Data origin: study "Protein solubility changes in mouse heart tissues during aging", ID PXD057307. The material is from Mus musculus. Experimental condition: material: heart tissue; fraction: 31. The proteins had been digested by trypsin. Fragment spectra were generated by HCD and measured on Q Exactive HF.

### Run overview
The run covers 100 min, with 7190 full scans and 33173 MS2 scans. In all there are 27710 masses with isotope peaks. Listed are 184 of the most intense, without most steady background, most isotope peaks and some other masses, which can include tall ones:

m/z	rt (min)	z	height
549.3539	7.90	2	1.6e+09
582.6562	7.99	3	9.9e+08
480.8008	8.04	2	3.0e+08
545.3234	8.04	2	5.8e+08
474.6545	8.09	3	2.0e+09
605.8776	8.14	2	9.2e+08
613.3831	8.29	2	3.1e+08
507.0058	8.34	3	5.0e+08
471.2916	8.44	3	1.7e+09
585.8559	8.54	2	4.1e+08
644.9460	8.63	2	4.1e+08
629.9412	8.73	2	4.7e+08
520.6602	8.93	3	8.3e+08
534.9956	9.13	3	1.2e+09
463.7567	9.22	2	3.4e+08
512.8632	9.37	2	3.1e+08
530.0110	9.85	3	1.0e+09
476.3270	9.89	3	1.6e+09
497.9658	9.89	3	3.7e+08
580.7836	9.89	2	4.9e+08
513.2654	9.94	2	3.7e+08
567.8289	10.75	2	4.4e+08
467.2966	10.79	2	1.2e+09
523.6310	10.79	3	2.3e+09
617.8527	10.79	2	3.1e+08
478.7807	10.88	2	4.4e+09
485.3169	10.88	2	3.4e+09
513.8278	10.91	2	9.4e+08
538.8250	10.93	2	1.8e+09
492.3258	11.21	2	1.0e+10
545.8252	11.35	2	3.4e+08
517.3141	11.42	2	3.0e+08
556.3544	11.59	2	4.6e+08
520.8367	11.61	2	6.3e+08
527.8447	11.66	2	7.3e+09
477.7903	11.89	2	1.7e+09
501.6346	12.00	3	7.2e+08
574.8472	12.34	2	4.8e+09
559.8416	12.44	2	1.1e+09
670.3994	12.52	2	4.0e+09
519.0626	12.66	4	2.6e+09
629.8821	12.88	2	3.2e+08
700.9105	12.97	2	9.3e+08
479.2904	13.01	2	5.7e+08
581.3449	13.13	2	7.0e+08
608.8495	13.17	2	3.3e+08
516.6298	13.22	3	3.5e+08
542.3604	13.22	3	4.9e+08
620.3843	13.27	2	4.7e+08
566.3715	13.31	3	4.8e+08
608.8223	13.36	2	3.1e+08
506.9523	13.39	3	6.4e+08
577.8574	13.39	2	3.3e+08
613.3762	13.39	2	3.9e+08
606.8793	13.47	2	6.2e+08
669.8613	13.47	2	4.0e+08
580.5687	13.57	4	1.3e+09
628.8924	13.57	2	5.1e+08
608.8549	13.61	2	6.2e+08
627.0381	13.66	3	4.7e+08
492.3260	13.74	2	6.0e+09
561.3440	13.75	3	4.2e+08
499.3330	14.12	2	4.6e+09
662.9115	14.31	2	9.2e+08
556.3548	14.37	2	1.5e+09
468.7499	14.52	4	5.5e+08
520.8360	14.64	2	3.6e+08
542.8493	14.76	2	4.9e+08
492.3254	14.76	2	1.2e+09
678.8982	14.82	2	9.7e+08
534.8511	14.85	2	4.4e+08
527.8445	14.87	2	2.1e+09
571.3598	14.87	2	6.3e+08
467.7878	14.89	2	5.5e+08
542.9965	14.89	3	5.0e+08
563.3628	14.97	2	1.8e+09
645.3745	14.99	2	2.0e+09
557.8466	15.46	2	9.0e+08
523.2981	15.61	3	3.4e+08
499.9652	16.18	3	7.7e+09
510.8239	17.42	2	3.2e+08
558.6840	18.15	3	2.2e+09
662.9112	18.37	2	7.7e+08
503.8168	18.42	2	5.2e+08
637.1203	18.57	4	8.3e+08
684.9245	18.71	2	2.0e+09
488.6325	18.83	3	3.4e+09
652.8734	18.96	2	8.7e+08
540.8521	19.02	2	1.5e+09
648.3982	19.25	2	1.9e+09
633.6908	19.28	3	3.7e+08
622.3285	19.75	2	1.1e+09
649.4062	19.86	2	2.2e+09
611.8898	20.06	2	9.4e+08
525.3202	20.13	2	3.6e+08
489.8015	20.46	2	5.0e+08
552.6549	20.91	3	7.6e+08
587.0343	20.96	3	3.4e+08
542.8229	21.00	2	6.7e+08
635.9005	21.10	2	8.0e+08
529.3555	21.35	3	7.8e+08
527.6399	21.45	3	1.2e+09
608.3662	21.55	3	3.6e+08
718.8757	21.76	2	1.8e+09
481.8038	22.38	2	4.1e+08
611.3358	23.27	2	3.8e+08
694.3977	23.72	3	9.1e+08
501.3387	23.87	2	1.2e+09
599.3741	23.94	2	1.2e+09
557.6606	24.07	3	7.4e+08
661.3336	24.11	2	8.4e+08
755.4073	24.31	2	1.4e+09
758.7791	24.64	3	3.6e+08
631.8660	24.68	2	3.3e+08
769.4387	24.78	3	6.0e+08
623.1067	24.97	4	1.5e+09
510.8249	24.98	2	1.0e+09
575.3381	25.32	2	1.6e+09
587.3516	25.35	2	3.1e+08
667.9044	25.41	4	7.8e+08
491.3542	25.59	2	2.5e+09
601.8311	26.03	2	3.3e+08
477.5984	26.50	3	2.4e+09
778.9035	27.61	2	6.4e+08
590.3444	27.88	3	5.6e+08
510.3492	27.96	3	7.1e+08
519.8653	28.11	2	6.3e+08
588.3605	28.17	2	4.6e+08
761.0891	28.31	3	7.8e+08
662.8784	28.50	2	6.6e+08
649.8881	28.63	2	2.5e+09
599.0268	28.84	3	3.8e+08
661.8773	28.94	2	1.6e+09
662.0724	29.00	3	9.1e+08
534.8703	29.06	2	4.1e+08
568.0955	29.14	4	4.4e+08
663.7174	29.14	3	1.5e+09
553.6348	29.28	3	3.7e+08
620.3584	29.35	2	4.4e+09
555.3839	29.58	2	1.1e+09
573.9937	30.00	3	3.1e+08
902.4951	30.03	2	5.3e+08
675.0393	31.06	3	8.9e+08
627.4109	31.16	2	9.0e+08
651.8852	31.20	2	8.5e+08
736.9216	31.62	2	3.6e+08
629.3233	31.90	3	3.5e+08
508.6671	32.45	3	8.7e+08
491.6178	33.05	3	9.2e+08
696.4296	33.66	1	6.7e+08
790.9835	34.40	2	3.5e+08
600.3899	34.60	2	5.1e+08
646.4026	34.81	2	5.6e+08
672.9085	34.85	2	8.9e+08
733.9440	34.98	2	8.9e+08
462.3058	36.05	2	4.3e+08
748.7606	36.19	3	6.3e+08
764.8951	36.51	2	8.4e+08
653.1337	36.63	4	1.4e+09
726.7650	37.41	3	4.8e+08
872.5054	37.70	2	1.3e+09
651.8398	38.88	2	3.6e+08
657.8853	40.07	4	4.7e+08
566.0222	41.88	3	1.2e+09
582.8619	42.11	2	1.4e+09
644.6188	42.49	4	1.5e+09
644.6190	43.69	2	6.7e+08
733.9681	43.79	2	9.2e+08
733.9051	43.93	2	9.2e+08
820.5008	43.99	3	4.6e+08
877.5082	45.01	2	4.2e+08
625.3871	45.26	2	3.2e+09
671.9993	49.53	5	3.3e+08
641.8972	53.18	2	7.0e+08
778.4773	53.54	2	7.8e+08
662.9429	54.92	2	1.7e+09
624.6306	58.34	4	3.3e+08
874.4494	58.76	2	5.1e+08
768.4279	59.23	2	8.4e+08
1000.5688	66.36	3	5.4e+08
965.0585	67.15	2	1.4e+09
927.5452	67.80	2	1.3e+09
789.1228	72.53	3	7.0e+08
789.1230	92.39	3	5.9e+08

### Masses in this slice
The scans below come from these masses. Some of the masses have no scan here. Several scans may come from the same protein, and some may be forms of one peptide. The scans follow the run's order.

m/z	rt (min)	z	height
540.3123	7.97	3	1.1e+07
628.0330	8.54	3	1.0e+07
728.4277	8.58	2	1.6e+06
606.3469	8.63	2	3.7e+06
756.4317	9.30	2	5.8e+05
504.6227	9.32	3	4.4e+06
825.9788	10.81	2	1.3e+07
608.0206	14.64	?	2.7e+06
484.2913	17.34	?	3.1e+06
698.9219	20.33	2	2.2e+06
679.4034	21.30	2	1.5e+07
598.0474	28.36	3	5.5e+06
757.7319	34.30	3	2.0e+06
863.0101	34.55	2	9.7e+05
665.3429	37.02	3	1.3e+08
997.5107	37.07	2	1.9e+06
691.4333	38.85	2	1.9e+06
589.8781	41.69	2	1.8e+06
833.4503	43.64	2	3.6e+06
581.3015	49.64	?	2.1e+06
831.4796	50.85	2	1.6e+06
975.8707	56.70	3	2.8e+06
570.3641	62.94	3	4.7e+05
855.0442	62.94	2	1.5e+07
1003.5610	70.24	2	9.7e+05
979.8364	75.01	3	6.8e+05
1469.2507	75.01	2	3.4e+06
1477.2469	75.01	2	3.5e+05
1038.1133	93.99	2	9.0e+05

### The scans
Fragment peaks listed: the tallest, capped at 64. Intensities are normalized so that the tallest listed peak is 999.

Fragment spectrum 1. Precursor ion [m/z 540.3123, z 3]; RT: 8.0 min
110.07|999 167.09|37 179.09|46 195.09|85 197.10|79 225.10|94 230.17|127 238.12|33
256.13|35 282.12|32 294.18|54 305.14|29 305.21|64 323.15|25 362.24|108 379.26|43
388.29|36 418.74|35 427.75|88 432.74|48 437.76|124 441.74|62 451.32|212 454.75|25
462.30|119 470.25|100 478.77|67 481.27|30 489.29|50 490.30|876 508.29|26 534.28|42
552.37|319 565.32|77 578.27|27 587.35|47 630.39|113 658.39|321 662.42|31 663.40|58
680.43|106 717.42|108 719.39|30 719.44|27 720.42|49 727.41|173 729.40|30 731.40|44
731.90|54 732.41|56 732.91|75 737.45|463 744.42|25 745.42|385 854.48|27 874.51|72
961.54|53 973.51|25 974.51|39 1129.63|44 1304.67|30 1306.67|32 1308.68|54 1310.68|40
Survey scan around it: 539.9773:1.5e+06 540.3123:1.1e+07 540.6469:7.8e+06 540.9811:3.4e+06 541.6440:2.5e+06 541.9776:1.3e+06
Marked peaks:
- y1, 451.32
- y2, 552.37
- y3, 680.43
- y4, 737.45
- y5, 874.51
- y5++, 437.76
- y6, 961.54
- y6++, 481.27
- y8, 1129.63
- y8++, 565.32
- b1, 362.24
- b2, 490.30
- b3, 587.35
- b4, 658.39
- b5, 745.42
- b6++, 441.74
- b7++, 470.25
- b8++, 534.28
- y3-H2O, 662.42
- y3-NH3, 663.40
- y4-H2O, 719.44
- y4-NH3, 720.42
- y7-NH3++, 508.29
- b5-H2O, 727.41
- b6-H2O++, 432.74
- a2, 462.30
- a4, 630.39
- a5, 717.42
- internal HG-CO, 167.09
- internal HG, 195.09
- internal SH-CO, 197.10
- internal SH, 225.10
- internal PAS-H2O, 238.12
- internal PAS, 256.13
- internal SHG, 282.12
- internal HGQ, 323.15
- internal PASHGQ, 578.27
- H immonium, 110.07
- whole tag, 305.21
Putative peptide: [TMTpro]-GQPASHGQTK[TMTpro]
Estimated probability: 0.99

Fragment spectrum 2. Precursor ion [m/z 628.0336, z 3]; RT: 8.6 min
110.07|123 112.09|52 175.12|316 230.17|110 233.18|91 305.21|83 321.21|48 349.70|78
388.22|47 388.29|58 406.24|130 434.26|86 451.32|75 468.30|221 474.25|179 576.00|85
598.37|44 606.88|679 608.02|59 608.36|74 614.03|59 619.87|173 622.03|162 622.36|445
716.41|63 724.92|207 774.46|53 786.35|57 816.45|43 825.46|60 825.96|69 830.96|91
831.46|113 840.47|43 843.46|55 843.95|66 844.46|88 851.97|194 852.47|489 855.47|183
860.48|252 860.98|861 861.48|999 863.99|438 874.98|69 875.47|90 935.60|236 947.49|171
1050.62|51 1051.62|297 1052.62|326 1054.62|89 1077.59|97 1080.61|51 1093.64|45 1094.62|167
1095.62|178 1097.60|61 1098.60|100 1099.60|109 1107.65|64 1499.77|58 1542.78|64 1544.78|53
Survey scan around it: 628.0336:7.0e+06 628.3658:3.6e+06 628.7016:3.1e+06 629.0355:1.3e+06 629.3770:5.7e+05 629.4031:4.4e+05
Marked peaks:
- y1, 175.12
- y6, 935.60
- y6++, 468.30
- y7, 1050.62
- y8, 1107.65
- y12++, 724.92
- b1, 434.26
- b5++, 388.22
- b7, 947.49
- b7++, 474.25
- y12-NH3++, 716.41
- precursor-H2O+++, 622.03
- precursor-NH3+++, 622.36
- R-NH3 immonium, 112.09
- whole tag, 305.21
Putative peptide: [TMTpro]-EAGGRGDASGLK[TMTpro]R
Estimated probability: 0.90

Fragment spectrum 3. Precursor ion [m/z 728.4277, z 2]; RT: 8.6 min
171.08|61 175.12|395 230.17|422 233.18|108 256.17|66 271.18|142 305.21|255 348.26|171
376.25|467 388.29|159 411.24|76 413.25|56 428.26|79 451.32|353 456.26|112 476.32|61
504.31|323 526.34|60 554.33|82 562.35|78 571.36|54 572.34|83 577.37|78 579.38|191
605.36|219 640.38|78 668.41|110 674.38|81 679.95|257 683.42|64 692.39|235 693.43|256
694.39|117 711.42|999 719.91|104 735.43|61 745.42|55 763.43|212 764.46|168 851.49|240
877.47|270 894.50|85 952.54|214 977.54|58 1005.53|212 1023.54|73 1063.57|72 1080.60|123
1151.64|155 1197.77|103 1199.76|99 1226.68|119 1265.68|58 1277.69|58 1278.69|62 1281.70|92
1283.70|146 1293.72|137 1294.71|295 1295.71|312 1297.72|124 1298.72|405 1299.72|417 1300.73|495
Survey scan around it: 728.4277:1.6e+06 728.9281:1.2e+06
Marked peaks:
- y1, 451.32
- y2, 579.38
- y3, 693.43
- y4, 764.46
- y5, 851.49
- y6, 952.54
- y7, 1080.60
- b1, 376.25
- b2, 504.31
- b3, 605.36
- b4, 692.39
- b5, 763.43
- b6, 877.47
- b7, 1005.53
- y2-NH3, 562.35
- y7-NH3, 1063.57
- b4-H2O, 674.38
- b5-H2O, 745.42
- a1, 348.26
- a2, 476.32
- a3, 577.37
- a5, 735.43
- a7, 977.54
- precursor-NH3++, 719.91
- whole tag, 305.21
Putative peptide: [TMTpro]-AQTSANQK[TMTpro]
Estimated probability: 0.99

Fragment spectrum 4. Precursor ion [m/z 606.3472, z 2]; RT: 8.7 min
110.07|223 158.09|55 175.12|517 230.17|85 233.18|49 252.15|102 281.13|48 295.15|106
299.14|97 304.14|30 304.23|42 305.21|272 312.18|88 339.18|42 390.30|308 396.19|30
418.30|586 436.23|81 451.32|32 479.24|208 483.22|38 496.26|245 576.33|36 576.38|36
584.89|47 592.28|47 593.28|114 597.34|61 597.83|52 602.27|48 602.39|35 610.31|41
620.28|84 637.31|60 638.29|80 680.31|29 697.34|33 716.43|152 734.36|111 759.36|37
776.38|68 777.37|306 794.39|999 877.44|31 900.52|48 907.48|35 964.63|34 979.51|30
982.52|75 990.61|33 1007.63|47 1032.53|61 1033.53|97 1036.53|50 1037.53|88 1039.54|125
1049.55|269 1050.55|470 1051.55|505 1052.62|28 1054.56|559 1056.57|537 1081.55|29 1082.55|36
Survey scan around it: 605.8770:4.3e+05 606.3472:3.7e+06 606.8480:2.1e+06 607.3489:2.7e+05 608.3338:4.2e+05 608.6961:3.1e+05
Marked peaks:
- y1, 175.12
- y2, 312.18
- y4, 496.26
- y5, 610.31
- y6, 697.34
- y7, 794.39
- b1, 418.30
- b3, 602.39
- b4, 716.43
- b6, 900.52
- y1-NH3, 158.09
- y2-NH3, 295.15
- y4-NH3, 479.24
- y5-NH3, 593.28
- y6-NH3, 680.31
- y7-H2O, 776.38
- y7-NH3, 777.37
- a1, 390.30
- precursor-H2O++, 597.34
- precursor-NH3++, 597.83
- internal PSN-H2O, 281.13
- internal PSN, 299.14
- internal PSNP, 396.19
- internal PSNPS, 483.22
- internal PSNPSH, 620.28
- H immonium, 110.07
- whole tag, 305.21
Putative peptide: [TMTpro]-IPSNPSHR
Estimated probability: 0.99

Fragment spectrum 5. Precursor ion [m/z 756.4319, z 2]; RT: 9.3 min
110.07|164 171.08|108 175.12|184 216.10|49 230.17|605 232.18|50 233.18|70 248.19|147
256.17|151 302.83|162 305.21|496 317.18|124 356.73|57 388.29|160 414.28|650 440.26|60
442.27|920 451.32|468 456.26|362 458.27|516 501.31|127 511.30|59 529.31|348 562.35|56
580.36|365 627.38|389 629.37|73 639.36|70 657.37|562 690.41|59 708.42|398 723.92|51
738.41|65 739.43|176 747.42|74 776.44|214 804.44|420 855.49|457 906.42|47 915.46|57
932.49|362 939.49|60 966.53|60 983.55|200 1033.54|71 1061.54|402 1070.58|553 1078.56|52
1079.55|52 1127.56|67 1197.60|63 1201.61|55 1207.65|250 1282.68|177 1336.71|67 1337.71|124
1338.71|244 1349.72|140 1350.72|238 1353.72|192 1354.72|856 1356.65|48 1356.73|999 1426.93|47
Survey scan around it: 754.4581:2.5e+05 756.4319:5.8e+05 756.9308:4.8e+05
Marked peaks:
- y1, 451.32
- y2, 580.36
- y3, 708.42
- y4, 855.49
- y5, 983.55
- y6, 1070.58
- b1, 442.27
- b2, 529.31
- b3, 657.37
- b4, 804.44
- b5, 932.49
- b6, 1061.54
- y2-H2O, 562.35
- y3-H2O, 690.41
- y5-NH3, 966.53
- b2-H2O, 511.30
- b3-H2O, 639.36
- b5-NH3, 915.46
- a1, 414.28
- a2, 501.31
- a3, 629.37
- a4, 776.44
- a6, 1033.54
- precursor-H2O++, 747.42
- internal SQ, 216.10
- H immonium, 110.07
- whole tag, 305.21
Putative peptide: [TMTpro]-HSQFQEK[TMTpro]
Estimated probability: 0.99

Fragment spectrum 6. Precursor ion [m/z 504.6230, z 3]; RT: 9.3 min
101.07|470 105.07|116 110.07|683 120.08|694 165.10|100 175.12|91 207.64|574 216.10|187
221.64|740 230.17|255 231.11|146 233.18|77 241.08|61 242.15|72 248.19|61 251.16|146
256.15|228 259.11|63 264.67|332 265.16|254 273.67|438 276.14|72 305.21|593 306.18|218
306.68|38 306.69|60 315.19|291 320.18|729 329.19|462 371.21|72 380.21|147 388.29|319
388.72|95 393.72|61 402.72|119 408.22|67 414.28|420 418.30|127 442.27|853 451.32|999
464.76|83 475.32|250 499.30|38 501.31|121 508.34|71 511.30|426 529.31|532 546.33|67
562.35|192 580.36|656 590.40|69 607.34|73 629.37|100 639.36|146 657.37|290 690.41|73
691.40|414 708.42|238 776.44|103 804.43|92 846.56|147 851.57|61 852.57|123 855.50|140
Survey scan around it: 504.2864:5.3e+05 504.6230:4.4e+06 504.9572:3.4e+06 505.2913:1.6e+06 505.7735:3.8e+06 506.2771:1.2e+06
Same neutral mass as scan 5, in a different charge state and at about the same time. Shared peaks include that scan's b1, b2, b3, b4, y1, y2, y3 and y4.
Marked peaks:
- y1, 451.32
- y2, 580.36
- y3, 708.42
- y4, 855.50
- b1, 442.27
- b1++, 221.64
- b2, 529.31
- b2++, 265.16
- b3, 657.37
- b3++, 329.19
- b4, 804.43
- b4++, 402.72
- y2-H2O, 562.35
- y3-H2O, 690.41
- y3-NH3, 691.40
- b2-H2O, 511.30
- b2-H2O++, 256.15
- b3-H2O, 639.36
- b3-H2O++, 320.18
- b4-H2O++, 393.72
- a1, 414.28
- a2, 501.31
- a3, 629.37
- a4, 776.44
- internal SQ, 216.10
- internal QF, 276.14
- Q immonium, 101.07
- H immonium, 110.07
- F immonium, 120.08
- whole tag, 305.21
Putative peptide: [TMTpro]-HSQFQEK[TMTpro]
Estimated probability: 0.99

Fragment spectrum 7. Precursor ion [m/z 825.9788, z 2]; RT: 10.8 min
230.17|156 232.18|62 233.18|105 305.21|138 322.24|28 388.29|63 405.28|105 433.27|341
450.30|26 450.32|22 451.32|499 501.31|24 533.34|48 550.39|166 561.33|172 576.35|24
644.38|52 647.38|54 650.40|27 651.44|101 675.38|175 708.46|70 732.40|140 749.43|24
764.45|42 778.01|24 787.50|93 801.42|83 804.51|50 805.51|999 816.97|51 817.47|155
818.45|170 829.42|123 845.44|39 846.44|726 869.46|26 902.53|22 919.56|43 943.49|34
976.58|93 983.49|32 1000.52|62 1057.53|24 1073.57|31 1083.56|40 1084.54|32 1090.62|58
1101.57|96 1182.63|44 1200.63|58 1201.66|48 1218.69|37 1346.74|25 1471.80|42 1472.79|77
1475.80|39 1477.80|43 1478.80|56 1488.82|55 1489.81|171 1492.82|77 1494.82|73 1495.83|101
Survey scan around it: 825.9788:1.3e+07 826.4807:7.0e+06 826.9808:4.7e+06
Marked peaks:
- y1, 451.32
- y2, 550.39
- y3, 651.44
- y4, 708.46
- y5, 805.51
- y6, 919.56
- y7, 976.58
- y8, 1090.62
- y9, 1218.69
- b1, 433.27
- b2, 561.33
- b3, 675.38
- b4, 732.40
- b5, 846.44
- b6, 943.49
- b7, 1000.52
- b8, 1101.57
- b9, 1200.63
- y5-H2O, 787.50
- y6-NH3, 902.53
- y9-NH3, 1201.66
- b5-NH3, 829.42
- b7-NH3, 983.49
- b8-H2O, 1083.56
- b8-NH3, 1084.54
- b9-H2O, 1182.63
- a1, 405.28
- a2, 533.34
- a3, 647.38
- a5, 818.45
- a8, 1073.57
- precursor-H2O++, 816.97
- precursor-NH3++, 817.47
- whole tag, 305.21
Putative peptide: [TMTpro]-QQNGNPGTVK[TMTpro]
Estimated probability: 0.99

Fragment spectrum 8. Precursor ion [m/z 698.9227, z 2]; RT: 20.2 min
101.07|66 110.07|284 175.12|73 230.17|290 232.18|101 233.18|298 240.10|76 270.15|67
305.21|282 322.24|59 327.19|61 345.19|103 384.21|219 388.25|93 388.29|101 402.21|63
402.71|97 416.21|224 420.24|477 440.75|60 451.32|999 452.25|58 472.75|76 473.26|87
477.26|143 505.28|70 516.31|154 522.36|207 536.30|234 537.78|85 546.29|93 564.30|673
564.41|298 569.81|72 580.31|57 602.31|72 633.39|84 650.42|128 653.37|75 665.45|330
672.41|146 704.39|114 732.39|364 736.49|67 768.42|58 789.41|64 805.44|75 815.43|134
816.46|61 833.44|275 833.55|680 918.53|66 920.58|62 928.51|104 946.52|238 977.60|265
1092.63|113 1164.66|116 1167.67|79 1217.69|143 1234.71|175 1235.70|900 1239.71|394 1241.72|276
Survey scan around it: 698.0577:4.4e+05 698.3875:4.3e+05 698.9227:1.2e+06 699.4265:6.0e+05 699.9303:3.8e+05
Marked peaks:
- y1, 451.32
- y2, 564.41
- y3, 665.45
- y4, 736.49
- y5, 833.55
- y6, 920.58
- y7, 977.60
- b1, 420.24
- b2, 477.26
- b3, 564.30
- b5, 732.39
- b6, 833.44
- b7, 946.52
- b3-H2O, 546.29
- b6-H2O, 815.43
- b7-H2O, 928.51
- a3, 536.30
- a5, 704.39
- a6, 805.44
- a7, 918.53
- internal PAT, 270.15
- whole tag, 305.21
Putative peptide: [TMTpro]-DGSPATLK[TMTpro]
Estimated probability: 0.99

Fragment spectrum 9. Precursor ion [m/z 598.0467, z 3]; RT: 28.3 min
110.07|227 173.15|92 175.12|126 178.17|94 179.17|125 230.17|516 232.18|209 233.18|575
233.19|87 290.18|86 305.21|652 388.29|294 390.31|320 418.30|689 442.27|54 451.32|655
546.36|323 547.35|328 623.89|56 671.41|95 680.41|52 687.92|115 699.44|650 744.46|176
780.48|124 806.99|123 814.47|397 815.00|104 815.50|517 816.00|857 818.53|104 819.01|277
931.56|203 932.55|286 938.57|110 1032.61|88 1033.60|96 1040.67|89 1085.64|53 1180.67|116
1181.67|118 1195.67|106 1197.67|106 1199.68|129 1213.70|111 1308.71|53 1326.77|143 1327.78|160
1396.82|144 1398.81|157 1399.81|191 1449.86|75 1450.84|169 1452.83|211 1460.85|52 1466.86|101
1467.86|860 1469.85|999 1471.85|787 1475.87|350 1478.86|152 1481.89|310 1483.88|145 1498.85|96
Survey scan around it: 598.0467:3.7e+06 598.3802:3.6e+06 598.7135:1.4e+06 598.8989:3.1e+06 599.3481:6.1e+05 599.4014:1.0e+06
Marked peaks:
- y1, 451.32
- y3, 699.44
- y4, 814.47
- y5++, 623.89
- y6++, 687.92
- b1, 418.30
- b2, 546.36
- b4++, 547.35
- b6++, 671.41
- a1, 390.31
- whole tag, 305.21
Putative peptide: [TMTpro]-IQK[TMTpro]DTFK[TMTpro]
Estimated probability: 0.98

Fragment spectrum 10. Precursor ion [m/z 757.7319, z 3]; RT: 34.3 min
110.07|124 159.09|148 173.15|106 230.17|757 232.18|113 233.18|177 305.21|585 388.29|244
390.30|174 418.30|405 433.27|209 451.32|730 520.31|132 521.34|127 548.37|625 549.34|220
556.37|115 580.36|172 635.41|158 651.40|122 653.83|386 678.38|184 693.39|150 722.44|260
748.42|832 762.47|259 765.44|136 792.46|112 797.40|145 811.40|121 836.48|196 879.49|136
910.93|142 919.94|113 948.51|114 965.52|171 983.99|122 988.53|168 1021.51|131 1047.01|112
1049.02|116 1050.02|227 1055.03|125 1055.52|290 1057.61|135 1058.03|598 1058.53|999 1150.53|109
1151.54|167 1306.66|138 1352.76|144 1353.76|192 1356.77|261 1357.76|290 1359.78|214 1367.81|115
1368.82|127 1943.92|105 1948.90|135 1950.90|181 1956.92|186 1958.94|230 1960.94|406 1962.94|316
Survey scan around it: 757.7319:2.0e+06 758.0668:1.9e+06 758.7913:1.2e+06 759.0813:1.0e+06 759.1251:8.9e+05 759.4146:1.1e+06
Marked peaks:
- y1, 451.32
- y2, 580.36
- y3, 651.40
- y4, 765.44
- y5, 836.48
- y6, 965.52
- y11++, 797.40
- b1, 418.30
- b2, 549.34
- b3, 678.38
- b8, 1306.66
- b8++, 653.83
- b13++, 910.93
- y4-NH3, 748.42
- b6-NH3, 988.53
- a1, 390.30
- a2, 521.34
- W immonium, 159.09
- whole tag, 305.21
Putative peptide: [TMTpro]-LMENGRWDEANAEK[TMTpro]
Estimated probability: 0.99

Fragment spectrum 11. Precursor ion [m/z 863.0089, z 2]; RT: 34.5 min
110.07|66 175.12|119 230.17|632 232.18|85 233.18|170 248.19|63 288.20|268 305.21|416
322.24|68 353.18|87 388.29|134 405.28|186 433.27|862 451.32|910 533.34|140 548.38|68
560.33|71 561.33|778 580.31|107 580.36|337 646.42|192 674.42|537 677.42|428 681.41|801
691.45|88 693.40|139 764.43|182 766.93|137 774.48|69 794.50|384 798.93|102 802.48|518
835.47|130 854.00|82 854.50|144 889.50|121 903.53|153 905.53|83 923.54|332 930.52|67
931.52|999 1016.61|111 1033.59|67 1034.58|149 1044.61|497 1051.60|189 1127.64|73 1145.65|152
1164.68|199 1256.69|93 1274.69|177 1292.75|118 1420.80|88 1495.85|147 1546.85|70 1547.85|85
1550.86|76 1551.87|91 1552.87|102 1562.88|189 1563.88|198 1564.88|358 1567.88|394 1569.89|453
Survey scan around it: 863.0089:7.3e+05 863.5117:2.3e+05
Marked peaks:
- y1, 451.32
- y2, 580.36
- y3, 681.41
- y4, 794.50
- y5, 923.54
- y6, 1051.60
- y7, 1164.68
- y8, 1292.75
- b1, 433.27
- b2, 561.33
- b3, 674.42
- b4, 802.48
- b5, 931.52
- b6, 1044.61
- b7, 1145.65
- b8, 1274.69
- y5-H2O, 905.53
- y6-H2O, 1033.59
- y6-NH3, 1034.58
- b7-H2O, 1127.64
- b8-H2O, 1256.69
- a1, 405.28
- a2, 533.34
- a3, 646.42
- a4, 774.48
- a5, 903.53
- a6, 1016.61
- precursor-H2O++, 854.00
- precursor-NH3++, 854.50
- whole tag, 305.21
Putative peptide: [TMTpro]-QQLQEITEK[TMTpro]
Estimated probability: 0.99
Further peaks fit a co-eluting peptide: [TMTpro]-GSMIAAPDPEK[TMTpro], 2+, precursor 862.48. Ions: b3 580.31, y3 677.42, b4 693.40, b5 764.43, b6 835.47, y5 889.50

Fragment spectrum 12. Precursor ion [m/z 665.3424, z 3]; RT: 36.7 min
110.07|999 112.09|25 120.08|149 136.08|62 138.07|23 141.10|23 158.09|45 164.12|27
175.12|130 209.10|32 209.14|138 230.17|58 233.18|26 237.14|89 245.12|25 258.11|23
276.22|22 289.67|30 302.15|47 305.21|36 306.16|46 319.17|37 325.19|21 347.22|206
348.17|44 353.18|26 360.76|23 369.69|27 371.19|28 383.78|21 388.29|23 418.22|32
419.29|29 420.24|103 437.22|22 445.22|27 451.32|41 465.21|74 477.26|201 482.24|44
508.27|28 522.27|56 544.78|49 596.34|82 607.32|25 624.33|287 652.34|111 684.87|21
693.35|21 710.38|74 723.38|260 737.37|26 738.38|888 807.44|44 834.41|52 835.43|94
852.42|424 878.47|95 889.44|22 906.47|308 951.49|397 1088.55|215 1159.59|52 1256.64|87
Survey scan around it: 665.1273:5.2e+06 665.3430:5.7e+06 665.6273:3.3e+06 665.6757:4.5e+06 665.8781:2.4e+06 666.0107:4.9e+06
Marked peaks:
- y1, 175.12
- y3, 319.17
- y4, 482.24
- y6, 652.34
- y7, 723.38
- y8, 852.42
- y9, 951.49
- y10, 1088.55
- y10++, 544.78
- y11, 1159.59
- y12, 1256.64
- b1, 420.24
- b2, 477.26
- b3, 624.33
- b4, 738.38
- b5, 835.43
- b6, 906.47
- b7++, 522.27
- y1-NH3, 158.09
- y2-NH3, 245.12
- y3-NH3, 302.15
- y4-NH3, 465.21
- y8-H2O, 834.41
- b6-NH3, 889.44
- a3, 596.34
- a4, 710.38
- a5, 807.44
- a6, 878.47
- internal AH, 209.10
- internal HV-CO, 209.14
- internal HV, 237.14
- internal EAG, 258.11
- internal PAH, 306.16
- internal EAGL, 371.19
- internal AHVE, 437.22
- H immonium, 110.07
- R-NH3 immonium, 112.09
- F immonium, 120.08
- Y immonium, 136.08
- whole tag, 305.21
Putative peptide: [TMTpro]-DGFNPAHVEAGLYGSR
Estimated probability: 0.99

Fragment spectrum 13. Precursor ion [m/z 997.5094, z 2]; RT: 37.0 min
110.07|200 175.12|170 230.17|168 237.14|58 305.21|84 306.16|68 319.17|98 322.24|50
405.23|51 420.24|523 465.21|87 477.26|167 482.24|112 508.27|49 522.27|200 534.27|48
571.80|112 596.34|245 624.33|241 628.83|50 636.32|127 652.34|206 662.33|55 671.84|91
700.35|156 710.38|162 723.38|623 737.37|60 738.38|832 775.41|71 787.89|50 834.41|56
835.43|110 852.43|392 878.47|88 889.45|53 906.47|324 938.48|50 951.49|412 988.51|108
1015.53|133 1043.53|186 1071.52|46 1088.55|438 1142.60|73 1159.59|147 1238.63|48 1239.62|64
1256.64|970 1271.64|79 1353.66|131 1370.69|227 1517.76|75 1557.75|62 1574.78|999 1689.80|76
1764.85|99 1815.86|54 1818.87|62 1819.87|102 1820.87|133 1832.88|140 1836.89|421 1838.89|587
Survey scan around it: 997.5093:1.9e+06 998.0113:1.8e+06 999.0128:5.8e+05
Same neutral mass as scan 12, in a different charge state and at about the same time. Shared peaks include that scan's y4, y6, y7, y8, y9, y10, y11 and y12.
Marked peaks:
- y1, 175.12
- y3, 319.17
- y4, 482.24
- y6, 652.34
- y7, 723.38
- y8, 852.43
- y9, 951.49
- y10, 1088.55
- y11, 1159.59
- y12, 1256.64
- y12++, 628.83
- y13, 1370.69
- y14, 1517.76
- y15, 1574.78
- y15++, 787.89
- b1, 420.24
- b2, 477.26
- b3, 624.33
- b4, 738.38
- b5, 835.43
- b6, 906.47
- b7, 1043.53
- b8, 1142.60
- b8++, 571.80
- b9, 1271.64
- b9++, 636.32
- b10++, 671.84
- b11++, 700.35
- y4-NH3, 465.21
- y8-H2O, 834.41
- y10-NH3, 1071.52
- y12-H2O, 1238.63
- y12-NH3, 1239.62
- y13-NH3, 1353.66
- y15-NH3, 1557.75
- b6-NH3, 889.45
- a3, 596.34
- a4, 710.38
- a6, 878.47
- a7, 1015.53
- precursor-H2O++, 988.51
- internal HV, 237.14
- internal PAH, 306.16
- internal PAHV, 405.23
- internal PAHVE, 534.27
- H immonium, 110.07
- whole tag, 305.21
Putative peptide: [TMTpro]-DGFNPAHVEAGLYGSR
Estimated probability: 0.99

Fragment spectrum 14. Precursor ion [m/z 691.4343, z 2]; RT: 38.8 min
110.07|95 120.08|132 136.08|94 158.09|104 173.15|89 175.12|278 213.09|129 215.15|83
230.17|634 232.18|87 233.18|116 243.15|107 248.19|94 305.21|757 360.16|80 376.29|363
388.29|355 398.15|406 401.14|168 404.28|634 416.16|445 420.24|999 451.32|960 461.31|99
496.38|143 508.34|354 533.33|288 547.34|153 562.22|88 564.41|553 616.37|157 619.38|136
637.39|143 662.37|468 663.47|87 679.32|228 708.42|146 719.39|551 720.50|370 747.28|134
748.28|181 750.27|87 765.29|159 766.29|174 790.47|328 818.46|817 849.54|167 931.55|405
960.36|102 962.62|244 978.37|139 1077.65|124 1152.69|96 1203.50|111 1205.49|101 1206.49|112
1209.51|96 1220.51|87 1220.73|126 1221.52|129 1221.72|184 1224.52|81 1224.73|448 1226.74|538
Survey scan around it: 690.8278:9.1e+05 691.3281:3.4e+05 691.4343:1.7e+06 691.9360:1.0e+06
Marked peaks:
- y1, 451.32
- y2, 564.41
- y3, 663.47
- y4, 720.50
- y5, 849.54
- y6, 962.62
- b1, 420.24
- b2, 533.33
- b3, 662.37
- b4, 719.39
- b5, 818.46
- b6, 931.55
- a5, 790.47
- whole tag, 305.21
Putative peptide: [TMTpro]-DIEGVIK[TMTpro]
Estimated probability: 0.99

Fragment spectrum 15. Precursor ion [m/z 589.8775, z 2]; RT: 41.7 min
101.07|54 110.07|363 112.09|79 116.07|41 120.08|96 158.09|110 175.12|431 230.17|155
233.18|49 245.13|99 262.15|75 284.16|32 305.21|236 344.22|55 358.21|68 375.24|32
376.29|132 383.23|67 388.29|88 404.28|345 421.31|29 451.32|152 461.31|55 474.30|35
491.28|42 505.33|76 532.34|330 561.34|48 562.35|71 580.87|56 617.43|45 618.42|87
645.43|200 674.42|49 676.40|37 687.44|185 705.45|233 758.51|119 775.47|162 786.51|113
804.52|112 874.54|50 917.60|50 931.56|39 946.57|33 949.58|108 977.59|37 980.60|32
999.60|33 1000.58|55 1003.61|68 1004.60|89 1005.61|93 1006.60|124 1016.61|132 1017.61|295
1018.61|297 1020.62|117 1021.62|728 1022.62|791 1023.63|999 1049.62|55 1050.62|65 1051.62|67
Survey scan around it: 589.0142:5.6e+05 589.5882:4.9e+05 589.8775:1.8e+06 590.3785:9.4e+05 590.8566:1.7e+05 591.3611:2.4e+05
Marked peaks:
- y1, 175.12
- y2, 262.15
- y3, 375.24
- y4, 474.30
- y5, 561.34
- y6, 674.42
- y7, 775.47
- b1, 404.28
- b2, 505.33
- b3, 618.42
- b4, 705.45
- b5, 804.52
- b6, 917.60
- y1-NH3, 158.09
- y2-NH3, 245.13
- y3-NH3, 358.21
- b4-H2O, 687.44
- b5-H2O, 786.51
- a1, 376.29
- precursor-H2O++, 580.87
- R-NH3 immonium, 112.09
- whole tag, 305.21
Putative peptide: [TMTpro]-VTLSVLSR
Estimated probability: 0.99

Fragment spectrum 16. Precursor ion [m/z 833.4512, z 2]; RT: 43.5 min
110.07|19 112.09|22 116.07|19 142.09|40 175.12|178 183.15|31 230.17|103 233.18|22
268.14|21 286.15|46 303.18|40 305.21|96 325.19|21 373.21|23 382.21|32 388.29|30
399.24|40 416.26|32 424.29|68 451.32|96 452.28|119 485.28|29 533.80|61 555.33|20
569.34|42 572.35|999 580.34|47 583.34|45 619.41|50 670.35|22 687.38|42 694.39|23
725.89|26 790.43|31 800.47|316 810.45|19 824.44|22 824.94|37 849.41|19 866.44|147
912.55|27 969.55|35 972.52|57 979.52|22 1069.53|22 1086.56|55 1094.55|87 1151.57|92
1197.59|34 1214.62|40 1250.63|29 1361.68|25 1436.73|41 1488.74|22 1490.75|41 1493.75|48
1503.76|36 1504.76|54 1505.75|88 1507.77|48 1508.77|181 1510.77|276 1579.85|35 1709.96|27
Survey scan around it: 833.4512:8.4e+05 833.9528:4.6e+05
Marked peaks:
- y1, 175.12
- y2, 303.18
- y3, 416.26
- y5, 572.35
- y6, 687.38
- y7, 800.47
- y9, 972.52
- y10, 1086.56
- y11, 1214.62
- b1, 452.28
- b2, 580.34
- b3, 694.39
- b5, 866.44
- b6, 979.52
- b7, 1094.55
- b8, 1151.57
- b9, 1250.63
- y2-NH3, 286.15
- y3-NH3, 399.24
- y5-NH3, 555.33
- y6-NH3, 670.35
- y10-NH3, 1069.53
- y11-NH3, 1197.59
- b5-NH3, 849.41
- a1, 424.29
- precursor-H2O++, 824.44
- precursor-NH3++, 824.94
- R-NH3 immonium, 112.09
- whole tag, 305.21
Putative peptide: [TMTpro]-FQNGDIDGVLQR
Estimated probability: 0.99

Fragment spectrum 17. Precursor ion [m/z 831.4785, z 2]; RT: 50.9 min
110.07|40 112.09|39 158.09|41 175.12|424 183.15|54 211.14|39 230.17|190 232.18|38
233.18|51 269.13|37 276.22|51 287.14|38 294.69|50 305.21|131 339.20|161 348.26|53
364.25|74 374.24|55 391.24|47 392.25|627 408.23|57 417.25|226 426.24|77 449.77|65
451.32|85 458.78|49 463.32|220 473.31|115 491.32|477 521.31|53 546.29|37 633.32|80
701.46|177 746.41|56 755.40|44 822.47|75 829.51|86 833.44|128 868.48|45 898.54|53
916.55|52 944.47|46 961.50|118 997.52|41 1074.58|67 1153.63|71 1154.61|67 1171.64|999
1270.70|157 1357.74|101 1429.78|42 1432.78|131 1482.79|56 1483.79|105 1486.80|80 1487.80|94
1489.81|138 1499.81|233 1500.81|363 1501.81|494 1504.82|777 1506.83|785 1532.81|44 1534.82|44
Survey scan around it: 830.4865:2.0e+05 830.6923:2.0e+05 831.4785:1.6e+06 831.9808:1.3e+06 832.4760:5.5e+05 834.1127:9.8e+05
Marked peaks:
- y1, 175.12
- y3, 417.25
- y4, 546.29
- y5, 633.32
- y6, 746.41
- y7, 833.44
- y8, 961.50
- y9, 1074.58
- y10, 1171.64
- y11, 1270.70
- b1, 392.25
- b2, 491.32
- b4, 701.46
- b5, 829.51
- b6, 916.55
- y1-NH3, 158.09
- y2-NH3, 287.14
- y8-NH3, 944.47
- y10-H2O, 1153.63
- y10-NH3, 1154.61
- b2-H2O, 473.31
- b6-H2O, 898.54
- a1, 364.25
- a2, 463.32
- precursor-H2O++, 822.47
- internal PI-CO, 183.15
- internal PI, 211.14
- internal PIQ, 339.20
- internal PIQS, 426.24
- R-NH3 immonium, 112.09
- whole tag, 305.21
Putative peptide: [TMTpro]-SVPIQSLSELER
Estimated probability: 0.99

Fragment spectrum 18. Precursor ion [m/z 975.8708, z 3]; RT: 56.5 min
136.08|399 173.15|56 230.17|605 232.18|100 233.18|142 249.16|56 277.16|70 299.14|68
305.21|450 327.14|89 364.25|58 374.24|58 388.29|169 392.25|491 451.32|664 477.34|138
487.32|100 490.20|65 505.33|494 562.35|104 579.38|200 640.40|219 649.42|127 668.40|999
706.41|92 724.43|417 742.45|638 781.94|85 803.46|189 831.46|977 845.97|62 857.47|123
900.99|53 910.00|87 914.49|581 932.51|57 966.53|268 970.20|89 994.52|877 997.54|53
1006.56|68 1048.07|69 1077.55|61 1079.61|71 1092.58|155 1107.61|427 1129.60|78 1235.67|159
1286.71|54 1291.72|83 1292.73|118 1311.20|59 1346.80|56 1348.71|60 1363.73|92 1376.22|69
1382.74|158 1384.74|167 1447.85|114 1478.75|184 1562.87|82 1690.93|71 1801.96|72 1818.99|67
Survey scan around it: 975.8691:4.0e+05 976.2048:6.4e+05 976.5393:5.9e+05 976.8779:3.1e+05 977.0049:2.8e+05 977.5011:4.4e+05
Marked peaks:
- y1, 451.32
- y2, 579.38
- y3, 742.45
- y4, 857.47
- y5, 914.49
- y6, 1346.80
- y7, 1447.85
- y7++, 724.43
- y8, 1562.87
- y8++, 781.94
- y9, 1690.93
- y9++, 845.97
- y10, 1818.99
- y10++, 910.00
- y12++, 1048.07
- y13++, 1129.60
- b1, 392.25
- b2, 505.33
- b3, 668.40
- b4, 831.46
- b5, 994.52
- b6, 1107.61
- b7, 1235.67
- b8, 1363.73
- b9, 1478.75
- b11++, 1006.56
- b13++, 1092.58
- y2-NH3, 562.35
- y10-NH3, 1801.96
- y10-H2O++, 900.99
- b2-H2O, 487.32
- a1, 364.25
- a2, 477.34
- a3, 640.40
- a4, 803.46
- a5, 966.53
- a6, 1079.61
- precursor-NH3+++, 970.20
- internal LY-CO, 249.16
- internal LY, 277.16
- internal YY-CO, 299.14
- internal YY, 327.14
- internal YYY, 490.20
- internal DTK[TMTpro]G, 706.41
- Y immonium, 136.08
- whole tag, 305.21
Putative peptide: [TMTpro]-SLYYYIQQDTK[TMTpro]GDYQK[TMTpro]
Estimated probability: 0.99

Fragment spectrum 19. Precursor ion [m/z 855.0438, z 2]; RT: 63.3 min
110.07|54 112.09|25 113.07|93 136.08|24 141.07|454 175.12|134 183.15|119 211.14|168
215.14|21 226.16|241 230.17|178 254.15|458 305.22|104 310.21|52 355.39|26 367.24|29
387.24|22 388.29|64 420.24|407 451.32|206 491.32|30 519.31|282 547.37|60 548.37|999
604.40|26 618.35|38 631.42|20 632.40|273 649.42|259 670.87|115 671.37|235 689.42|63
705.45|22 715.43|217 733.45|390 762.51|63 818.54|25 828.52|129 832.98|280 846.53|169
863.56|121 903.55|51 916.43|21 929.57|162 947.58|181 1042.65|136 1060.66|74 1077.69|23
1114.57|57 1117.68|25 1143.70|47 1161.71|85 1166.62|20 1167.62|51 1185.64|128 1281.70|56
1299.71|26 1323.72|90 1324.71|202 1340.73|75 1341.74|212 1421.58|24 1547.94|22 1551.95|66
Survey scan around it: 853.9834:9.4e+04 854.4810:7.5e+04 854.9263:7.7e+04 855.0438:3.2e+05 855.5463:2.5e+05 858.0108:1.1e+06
Marked peaks:
- y1, 451.32
- y2, 548.37
- y3, 649.42
- y4, 762.51
- y5, 863.56
- y7, 1077.69
- b1, 420.24
- b2, 519.31
- b3, 632.40
- b4, 733.45
- b5, 846.53
- b6, 947.58
- b7, 1060.66
- b8, 1161.71
- y3-H2O, 631.42
- b4-H2O, 715.43
- b5-H2O, 828.52
- b6-H2O, 929.57
- b7-H2O, 1042.65
- b8-H2O, 1143.70
- a2, 491.32
- a3, 604.40
- a4, 705.45
- a5, 818.54
- internal LT, 215.14
- whole tag, 305.22
Putative peptide: [TMTpro]-DVLTITLTPK[TMTpro]
Estimated probability: 0.99

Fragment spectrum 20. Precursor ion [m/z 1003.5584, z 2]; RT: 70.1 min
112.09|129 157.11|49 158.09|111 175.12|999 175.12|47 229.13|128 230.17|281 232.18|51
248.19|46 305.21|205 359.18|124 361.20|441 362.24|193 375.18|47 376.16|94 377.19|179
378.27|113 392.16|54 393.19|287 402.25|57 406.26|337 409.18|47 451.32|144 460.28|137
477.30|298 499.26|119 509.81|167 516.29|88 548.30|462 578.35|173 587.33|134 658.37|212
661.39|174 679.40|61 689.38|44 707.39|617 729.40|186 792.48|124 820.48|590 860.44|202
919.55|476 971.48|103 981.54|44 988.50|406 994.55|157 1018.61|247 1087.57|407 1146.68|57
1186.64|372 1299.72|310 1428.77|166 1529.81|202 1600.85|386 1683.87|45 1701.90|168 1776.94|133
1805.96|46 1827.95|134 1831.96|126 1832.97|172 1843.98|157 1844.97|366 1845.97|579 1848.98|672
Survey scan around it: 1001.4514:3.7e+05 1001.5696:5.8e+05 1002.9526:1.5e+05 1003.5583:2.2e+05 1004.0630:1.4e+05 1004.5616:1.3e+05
Marked peaks:
- y1, 175.12
- y4, 402.25
- y5, 516.29
- y6, 587.33
- y7, 658.37
- y8, 729.40
- y9, 860.44
- y10, 988.50
- y11, 1087.57
- y12, 1186.64
- y13, 1299.72
- y14, 1428.77
- y15, 1529.81
- y16, 1600.85
- b1, 406.26
- b2, 477.30
- b3, 578.35
- b4, 707.39
- b5, 820.48
- b6, 919.55
- b7, 1018.61
- b8, 1146.68
- y1-H2O, 157.11
- y1-NH3, 158.09
- y5-NH3, 499.26
- y10-NH3, 971.48
- b4-H2O, 689.38
- a1, 378.27
- a4, 679.40
- a5, 792.48
- precursor-H2O++, 994.55
- R-NH3 immonium, 112.09
- whole tag, 305.21
Putative peptide: [TMTpro]-TATEIVVQMAAANGIGR
Estimated probability: 0.99

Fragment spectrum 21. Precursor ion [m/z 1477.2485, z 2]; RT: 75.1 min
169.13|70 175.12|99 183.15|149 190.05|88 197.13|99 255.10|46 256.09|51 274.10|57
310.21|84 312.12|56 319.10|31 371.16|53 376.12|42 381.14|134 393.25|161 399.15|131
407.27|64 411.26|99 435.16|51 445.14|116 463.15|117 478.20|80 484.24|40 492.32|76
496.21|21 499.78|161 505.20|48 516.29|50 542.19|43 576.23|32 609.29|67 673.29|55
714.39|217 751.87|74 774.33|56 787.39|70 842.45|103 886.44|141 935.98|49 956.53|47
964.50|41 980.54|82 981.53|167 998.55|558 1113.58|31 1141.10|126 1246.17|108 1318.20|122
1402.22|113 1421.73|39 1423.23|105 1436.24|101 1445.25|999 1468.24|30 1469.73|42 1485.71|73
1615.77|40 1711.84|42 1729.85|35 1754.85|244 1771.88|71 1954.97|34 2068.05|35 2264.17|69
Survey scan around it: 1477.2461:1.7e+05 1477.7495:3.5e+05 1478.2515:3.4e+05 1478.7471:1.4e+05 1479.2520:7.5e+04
Marked peaks:
- y1, 175.12
- y6, 516.29
- y8, 714.39
- y10, 998.55
- y11, 1113.58
- y14++, 751.87
- y15++, 787.39
- y17, 1771.88
- y17++, 886.44
- y18++, 935.98
- y22++, 1141.10
- y24++, 1246.17
- y26++, 1318.20
- b1, 190.05
- b2, 319.10
- b3, 376.12
- b4, 463.15
- b6, 673.29
- y10-H2O, 980.54
- y10-NH3, 981.53
- y14-NH3, 1485.71
- y17-NH3, 1754.85
- y19-NH3, 1954.97
- y20-NH3, 2068.05
- y22-NH3, 2264.17
- b2-CH4SO, 255.10
- b3-CH4SO, 312.12
- b4-CH4SO, 399.15
- b4-H2O, 445.14
- b5-CH4SO, 496.21
- b5-H2O, 542.19
- b6-CH4SO, 609.29
- a4, 435.16
- precursor-CH4SO++, 1445.25
- precursor-H2O++, 1468.24
- internal PV-CO, 169.13
- internal PV, 197.13
- internal EGS-H2O, 256.09
- internal EGS, 274.10
- internal IPV, 310.21
- internal EGSP, 371.16
- internal PIPV, 407.27
- internal PVLT, 411.26
- internal PYED, 505.20
Putative peptide: [Acetyl]-M[Oxidation]EGSPIPVLTVPTAPYEDQRPTGGGGLR
Estimated probability: 0.99

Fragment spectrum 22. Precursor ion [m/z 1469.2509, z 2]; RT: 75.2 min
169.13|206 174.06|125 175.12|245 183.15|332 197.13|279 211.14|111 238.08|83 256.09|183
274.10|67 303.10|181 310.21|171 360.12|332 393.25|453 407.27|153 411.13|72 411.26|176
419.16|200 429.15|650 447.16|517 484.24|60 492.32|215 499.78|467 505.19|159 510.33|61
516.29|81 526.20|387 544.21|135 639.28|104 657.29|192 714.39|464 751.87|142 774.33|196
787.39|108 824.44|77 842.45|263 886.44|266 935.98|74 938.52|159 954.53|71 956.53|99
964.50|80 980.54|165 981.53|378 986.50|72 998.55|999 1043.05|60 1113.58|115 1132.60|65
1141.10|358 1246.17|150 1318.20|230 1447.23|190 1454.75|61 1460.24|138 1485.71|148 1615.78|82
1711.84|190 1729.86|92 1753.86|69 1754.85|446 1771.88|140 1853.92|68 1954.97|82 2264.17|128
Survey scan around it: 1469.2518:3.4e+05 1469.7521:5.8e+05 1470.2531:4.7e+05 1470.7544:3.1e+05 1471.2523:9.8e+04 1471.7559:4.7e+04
Against scan 21, the neutral mass is about 16.00 Da lighter. Recurring here: scan 21's y14++, y15++, y17, y17++, y18++, y22++, y24++ and y26++. Shifted by that mass: scan 21's b1 to 174.06, b2 to 303.10, b3 to 360.12, b4 to 447.16, b6 to 657.29.
Marked peaks:
- y1, 175.12
- y6, 516.29
- y8, 714.39
- y10, 998.55
- y11, 1113.58
- y14++, 751.87
- y15++, 787.39
- y17, 1771.88
- y17++, 886.44
- y18++, 935.98
- y19++, 986.50
- y20++, 1043.05
- y22++, 1141.10
- y24++, 1246.17
- y26++, 1318.20
- b1, 174.06
- b2, 303.10
- b3, 360.12
- b4, 447.16
- b5, 544.21
- b6, 657.29
- y10-H2O, 980.54
- y10-NH3, 981.53
- y14-NH3, 1485.71
- y17-H2O, 1753.86
- y17-NH3, 1754.85
- y18-NH3, 1853.92
- y19-NH3, 1954.97
- y22-NH3, 2264.17
- y22-NH3++, 1132.60
- b4-H2O, 429.15
- b5-H2O, 526.20
- b6-H2O, 639.28
- a4, 419.16
- precursor-H2O++, 1460.24
- internal PV-CO, 169.13
- internal PI-CO, 183.15
- internal PV, 197.13
- internal PI, 211.14
- internal EGS-H2O, 256.09
- internal EGS, 274.10
- internal IPV, 310.21
- internal PIPV, 407.27
- internal PVLT, 411.26
- internal PYED, 505.19
- internal PVLTV, 510.33
Putative peptide: [Acetyl]-MEGSPIPVLTVPTAPYEDQRPTGGGGLR
Estimated probability: 0.98

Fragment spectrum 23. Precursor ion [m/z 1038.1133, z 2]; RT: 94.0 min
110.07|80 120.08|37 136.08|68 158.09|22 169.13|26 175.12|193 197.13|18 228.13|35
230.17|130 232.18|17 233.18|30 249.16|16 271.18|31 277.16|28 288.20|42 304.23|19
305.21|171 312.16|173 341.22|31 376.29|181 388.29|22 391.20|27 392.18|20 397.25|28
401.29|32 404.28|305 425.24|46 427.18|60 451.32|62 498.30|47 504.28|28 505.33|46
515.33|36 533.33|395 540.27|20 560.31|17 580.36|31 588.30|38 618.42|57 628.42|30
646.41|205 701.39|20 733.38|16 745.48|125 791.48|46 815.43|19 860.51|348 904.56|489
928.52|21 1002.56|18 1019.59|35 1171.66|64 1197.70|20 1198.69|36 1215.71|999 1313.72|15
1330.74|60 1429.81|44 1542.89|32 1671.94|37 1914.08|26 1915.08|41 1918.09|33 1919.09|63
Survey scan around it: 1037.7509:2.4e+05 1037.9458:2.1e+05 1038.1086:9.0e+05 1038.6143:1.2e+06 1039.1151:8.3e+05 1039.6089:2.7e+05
Marked peaks:
- y1, 175.12
- y2, 288.20
- y3, 401.29
- y4, 515.33
- y5, 628.42
- y6, 791.48
- y7, 904.56
- y8, 1019.59
- y10, 1215.71
- y11, 1330.74
- y12, 1429.81
- y13, 1542.89
- y14, 1671.94
- b1, 404.28
- b2, 533.33
- b3, 646.41
- b4, 745.48
- b5, 860.51
- b8, 1171.66
- y1-NH3, 158.09
- y2-NH3, 271.18
- y4-NH3, 498.30
- y8-NH3, 1002.56
- y10-H2O, 1197.70
- y10-NH3, 1198.69
- y11-NH3, 1313.72
- a1, 376.29
- a2, 505.33
- a3, 618.42
- internal PV-CO, 169.13
- internal PV, 197.13
- internal LN, 228.13
- internal IY-CO, 249.16
- internal IY, 277.16
- internal VDP, 312.16
- internal LNL, 341.22
- internal YLN, 391.20
- internal DIY, 392.18
- internal IVDP, 425.24
- internal DPVD, 427.18
- internal IYLN, 504.28
- internal PVDIY, 588.30
- internal PVDIYL, 701.39
- Y immonium, 136.08
- whole tag, 305.21
Putative peptide: [TMTpro]-VEIVDPVDIYLNLLR
Estimated probability: 0.99

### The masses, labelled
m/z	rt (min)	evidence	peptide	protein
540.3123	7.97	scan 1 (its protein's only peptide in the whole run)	[TMTpro]-GQPASHGQTK[TMTpro]	Mrpl3 (rests on one peptide)
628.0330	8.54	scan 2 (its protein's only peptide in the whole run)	[TMTpro]-EAGGRGDASGLK[TMTpro]R	Tomm70 (rests on one peptide)
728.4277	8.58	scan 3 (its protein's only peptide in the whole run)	[TMTpro]-AQTSANQK[TMTpro]	Exosc9 (rests on one peptide)
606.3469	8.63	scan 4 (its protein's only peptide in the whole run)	[TMTpro]-IPSNPSHR	Efemp1 (rests on one peptide)
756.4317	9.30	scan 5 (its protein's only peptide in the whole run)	[TMTpro]-HSQFQEK[TMTpro]	Sec23ip (rests on one peptide)
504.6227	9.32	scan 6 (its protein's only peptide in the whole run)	[TMTpro]-HSQFQEK[TMTpro]	Sec23ip (rests on one peptide)
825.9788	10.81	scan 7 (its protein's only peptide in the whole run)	[TMTpro]-QQNGNPGTVK[TMTpro]	Pdlim5 (rests on one peptide)
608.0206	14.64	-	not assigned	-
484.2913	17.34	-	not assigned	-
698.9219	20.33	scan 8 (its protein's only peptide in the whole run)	[TMTpro]-DGSPATLK[TMTpro]	Flt1 (rests on one peptide)
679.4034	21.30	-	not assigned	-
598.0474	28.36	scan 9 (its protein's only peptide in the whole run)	[TMTpro]-IQK[TMTpro]DTFK[TMTpro]	Aspn (rests on one peptide)
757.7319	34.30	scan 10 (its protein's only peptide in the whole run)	[TMTpro]-LMENGRWDEANAEK[TMTpro]	Osbp (rests on one peptide)
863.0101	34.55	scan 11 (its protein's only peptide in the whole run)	[TMTpro]-QQLQEITEK[TMTpro]	Colec12 (rests on one peptide)
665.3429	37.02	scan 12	[TMTpro]-DGFNPAHVEAGLYGSR	Selenbp1 (or a close relative)
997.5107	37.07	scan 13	[TMTpro]-DGFNPAHVEAGLYGSR	Selenbp1 (or a close relative)
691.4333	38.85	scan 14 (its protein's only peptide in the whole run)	[TMTpro]-DIEGVIK[TMTpro]	Uckl1 (rests on one peptide)
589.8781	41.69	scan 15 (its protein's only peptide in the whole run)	[TMTpro]-VTLSVLSR	Pir (rests on one peptide)
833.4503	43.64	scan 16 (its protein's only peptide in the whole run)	[TMTpro]-FQNGDIDGVLQR	Aldh1l2 (rests on one peptide)
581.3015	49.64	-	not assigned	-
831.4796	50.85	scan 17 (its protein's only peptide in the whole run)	[TMTpro]-SVPIQSLSELER	Arhgap6 (rests on one peptide)
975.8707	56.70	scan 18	[TMTpro]-SLYYYIQQDTK[TMTpro]GDYQK[TMTpro]	Anxa2
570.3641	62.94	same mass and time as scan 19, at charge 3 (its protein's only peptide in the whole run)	[TMTpro]-DVLTITLTPK[TMTpro]	Ighg1 (rests on one peptide)
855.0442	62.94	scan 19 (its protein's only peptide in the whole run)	[TMTpro]-DVLTITLTPK[TMTpro]	Ighg1 (rests on one peptide)
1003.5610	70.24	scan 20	[TMTpro]-TATEIVVQMAAANGIGR	Pgm5
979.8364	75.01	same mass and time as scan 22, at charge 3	[Acetyl]-MEGSPIPVLTVPTAPYEDQRPTGGGGLR	Pgm5
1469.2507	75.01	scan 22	[Acetyl]-MEGSPIPVLTVPTAPYEDQRPTGGGGLR	Pgm5
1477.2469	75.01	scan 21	[Acetyl]-M[Oxidation]EGSPIPVLTVPTAPYEDQRPTGGGGLR	Pgm5
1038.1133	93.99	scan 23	[TMTpro]-VEIVDPVDIYLNLLR	Pgm5

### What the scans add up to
- Scans 20, 21, 22 and 23: 3 peptides of Phosphoglucomutase-like protein 5 (Pgm5, Q8BZF8). These scans cover residues 1-28, 74-90 and 191-205 of its 567 residues.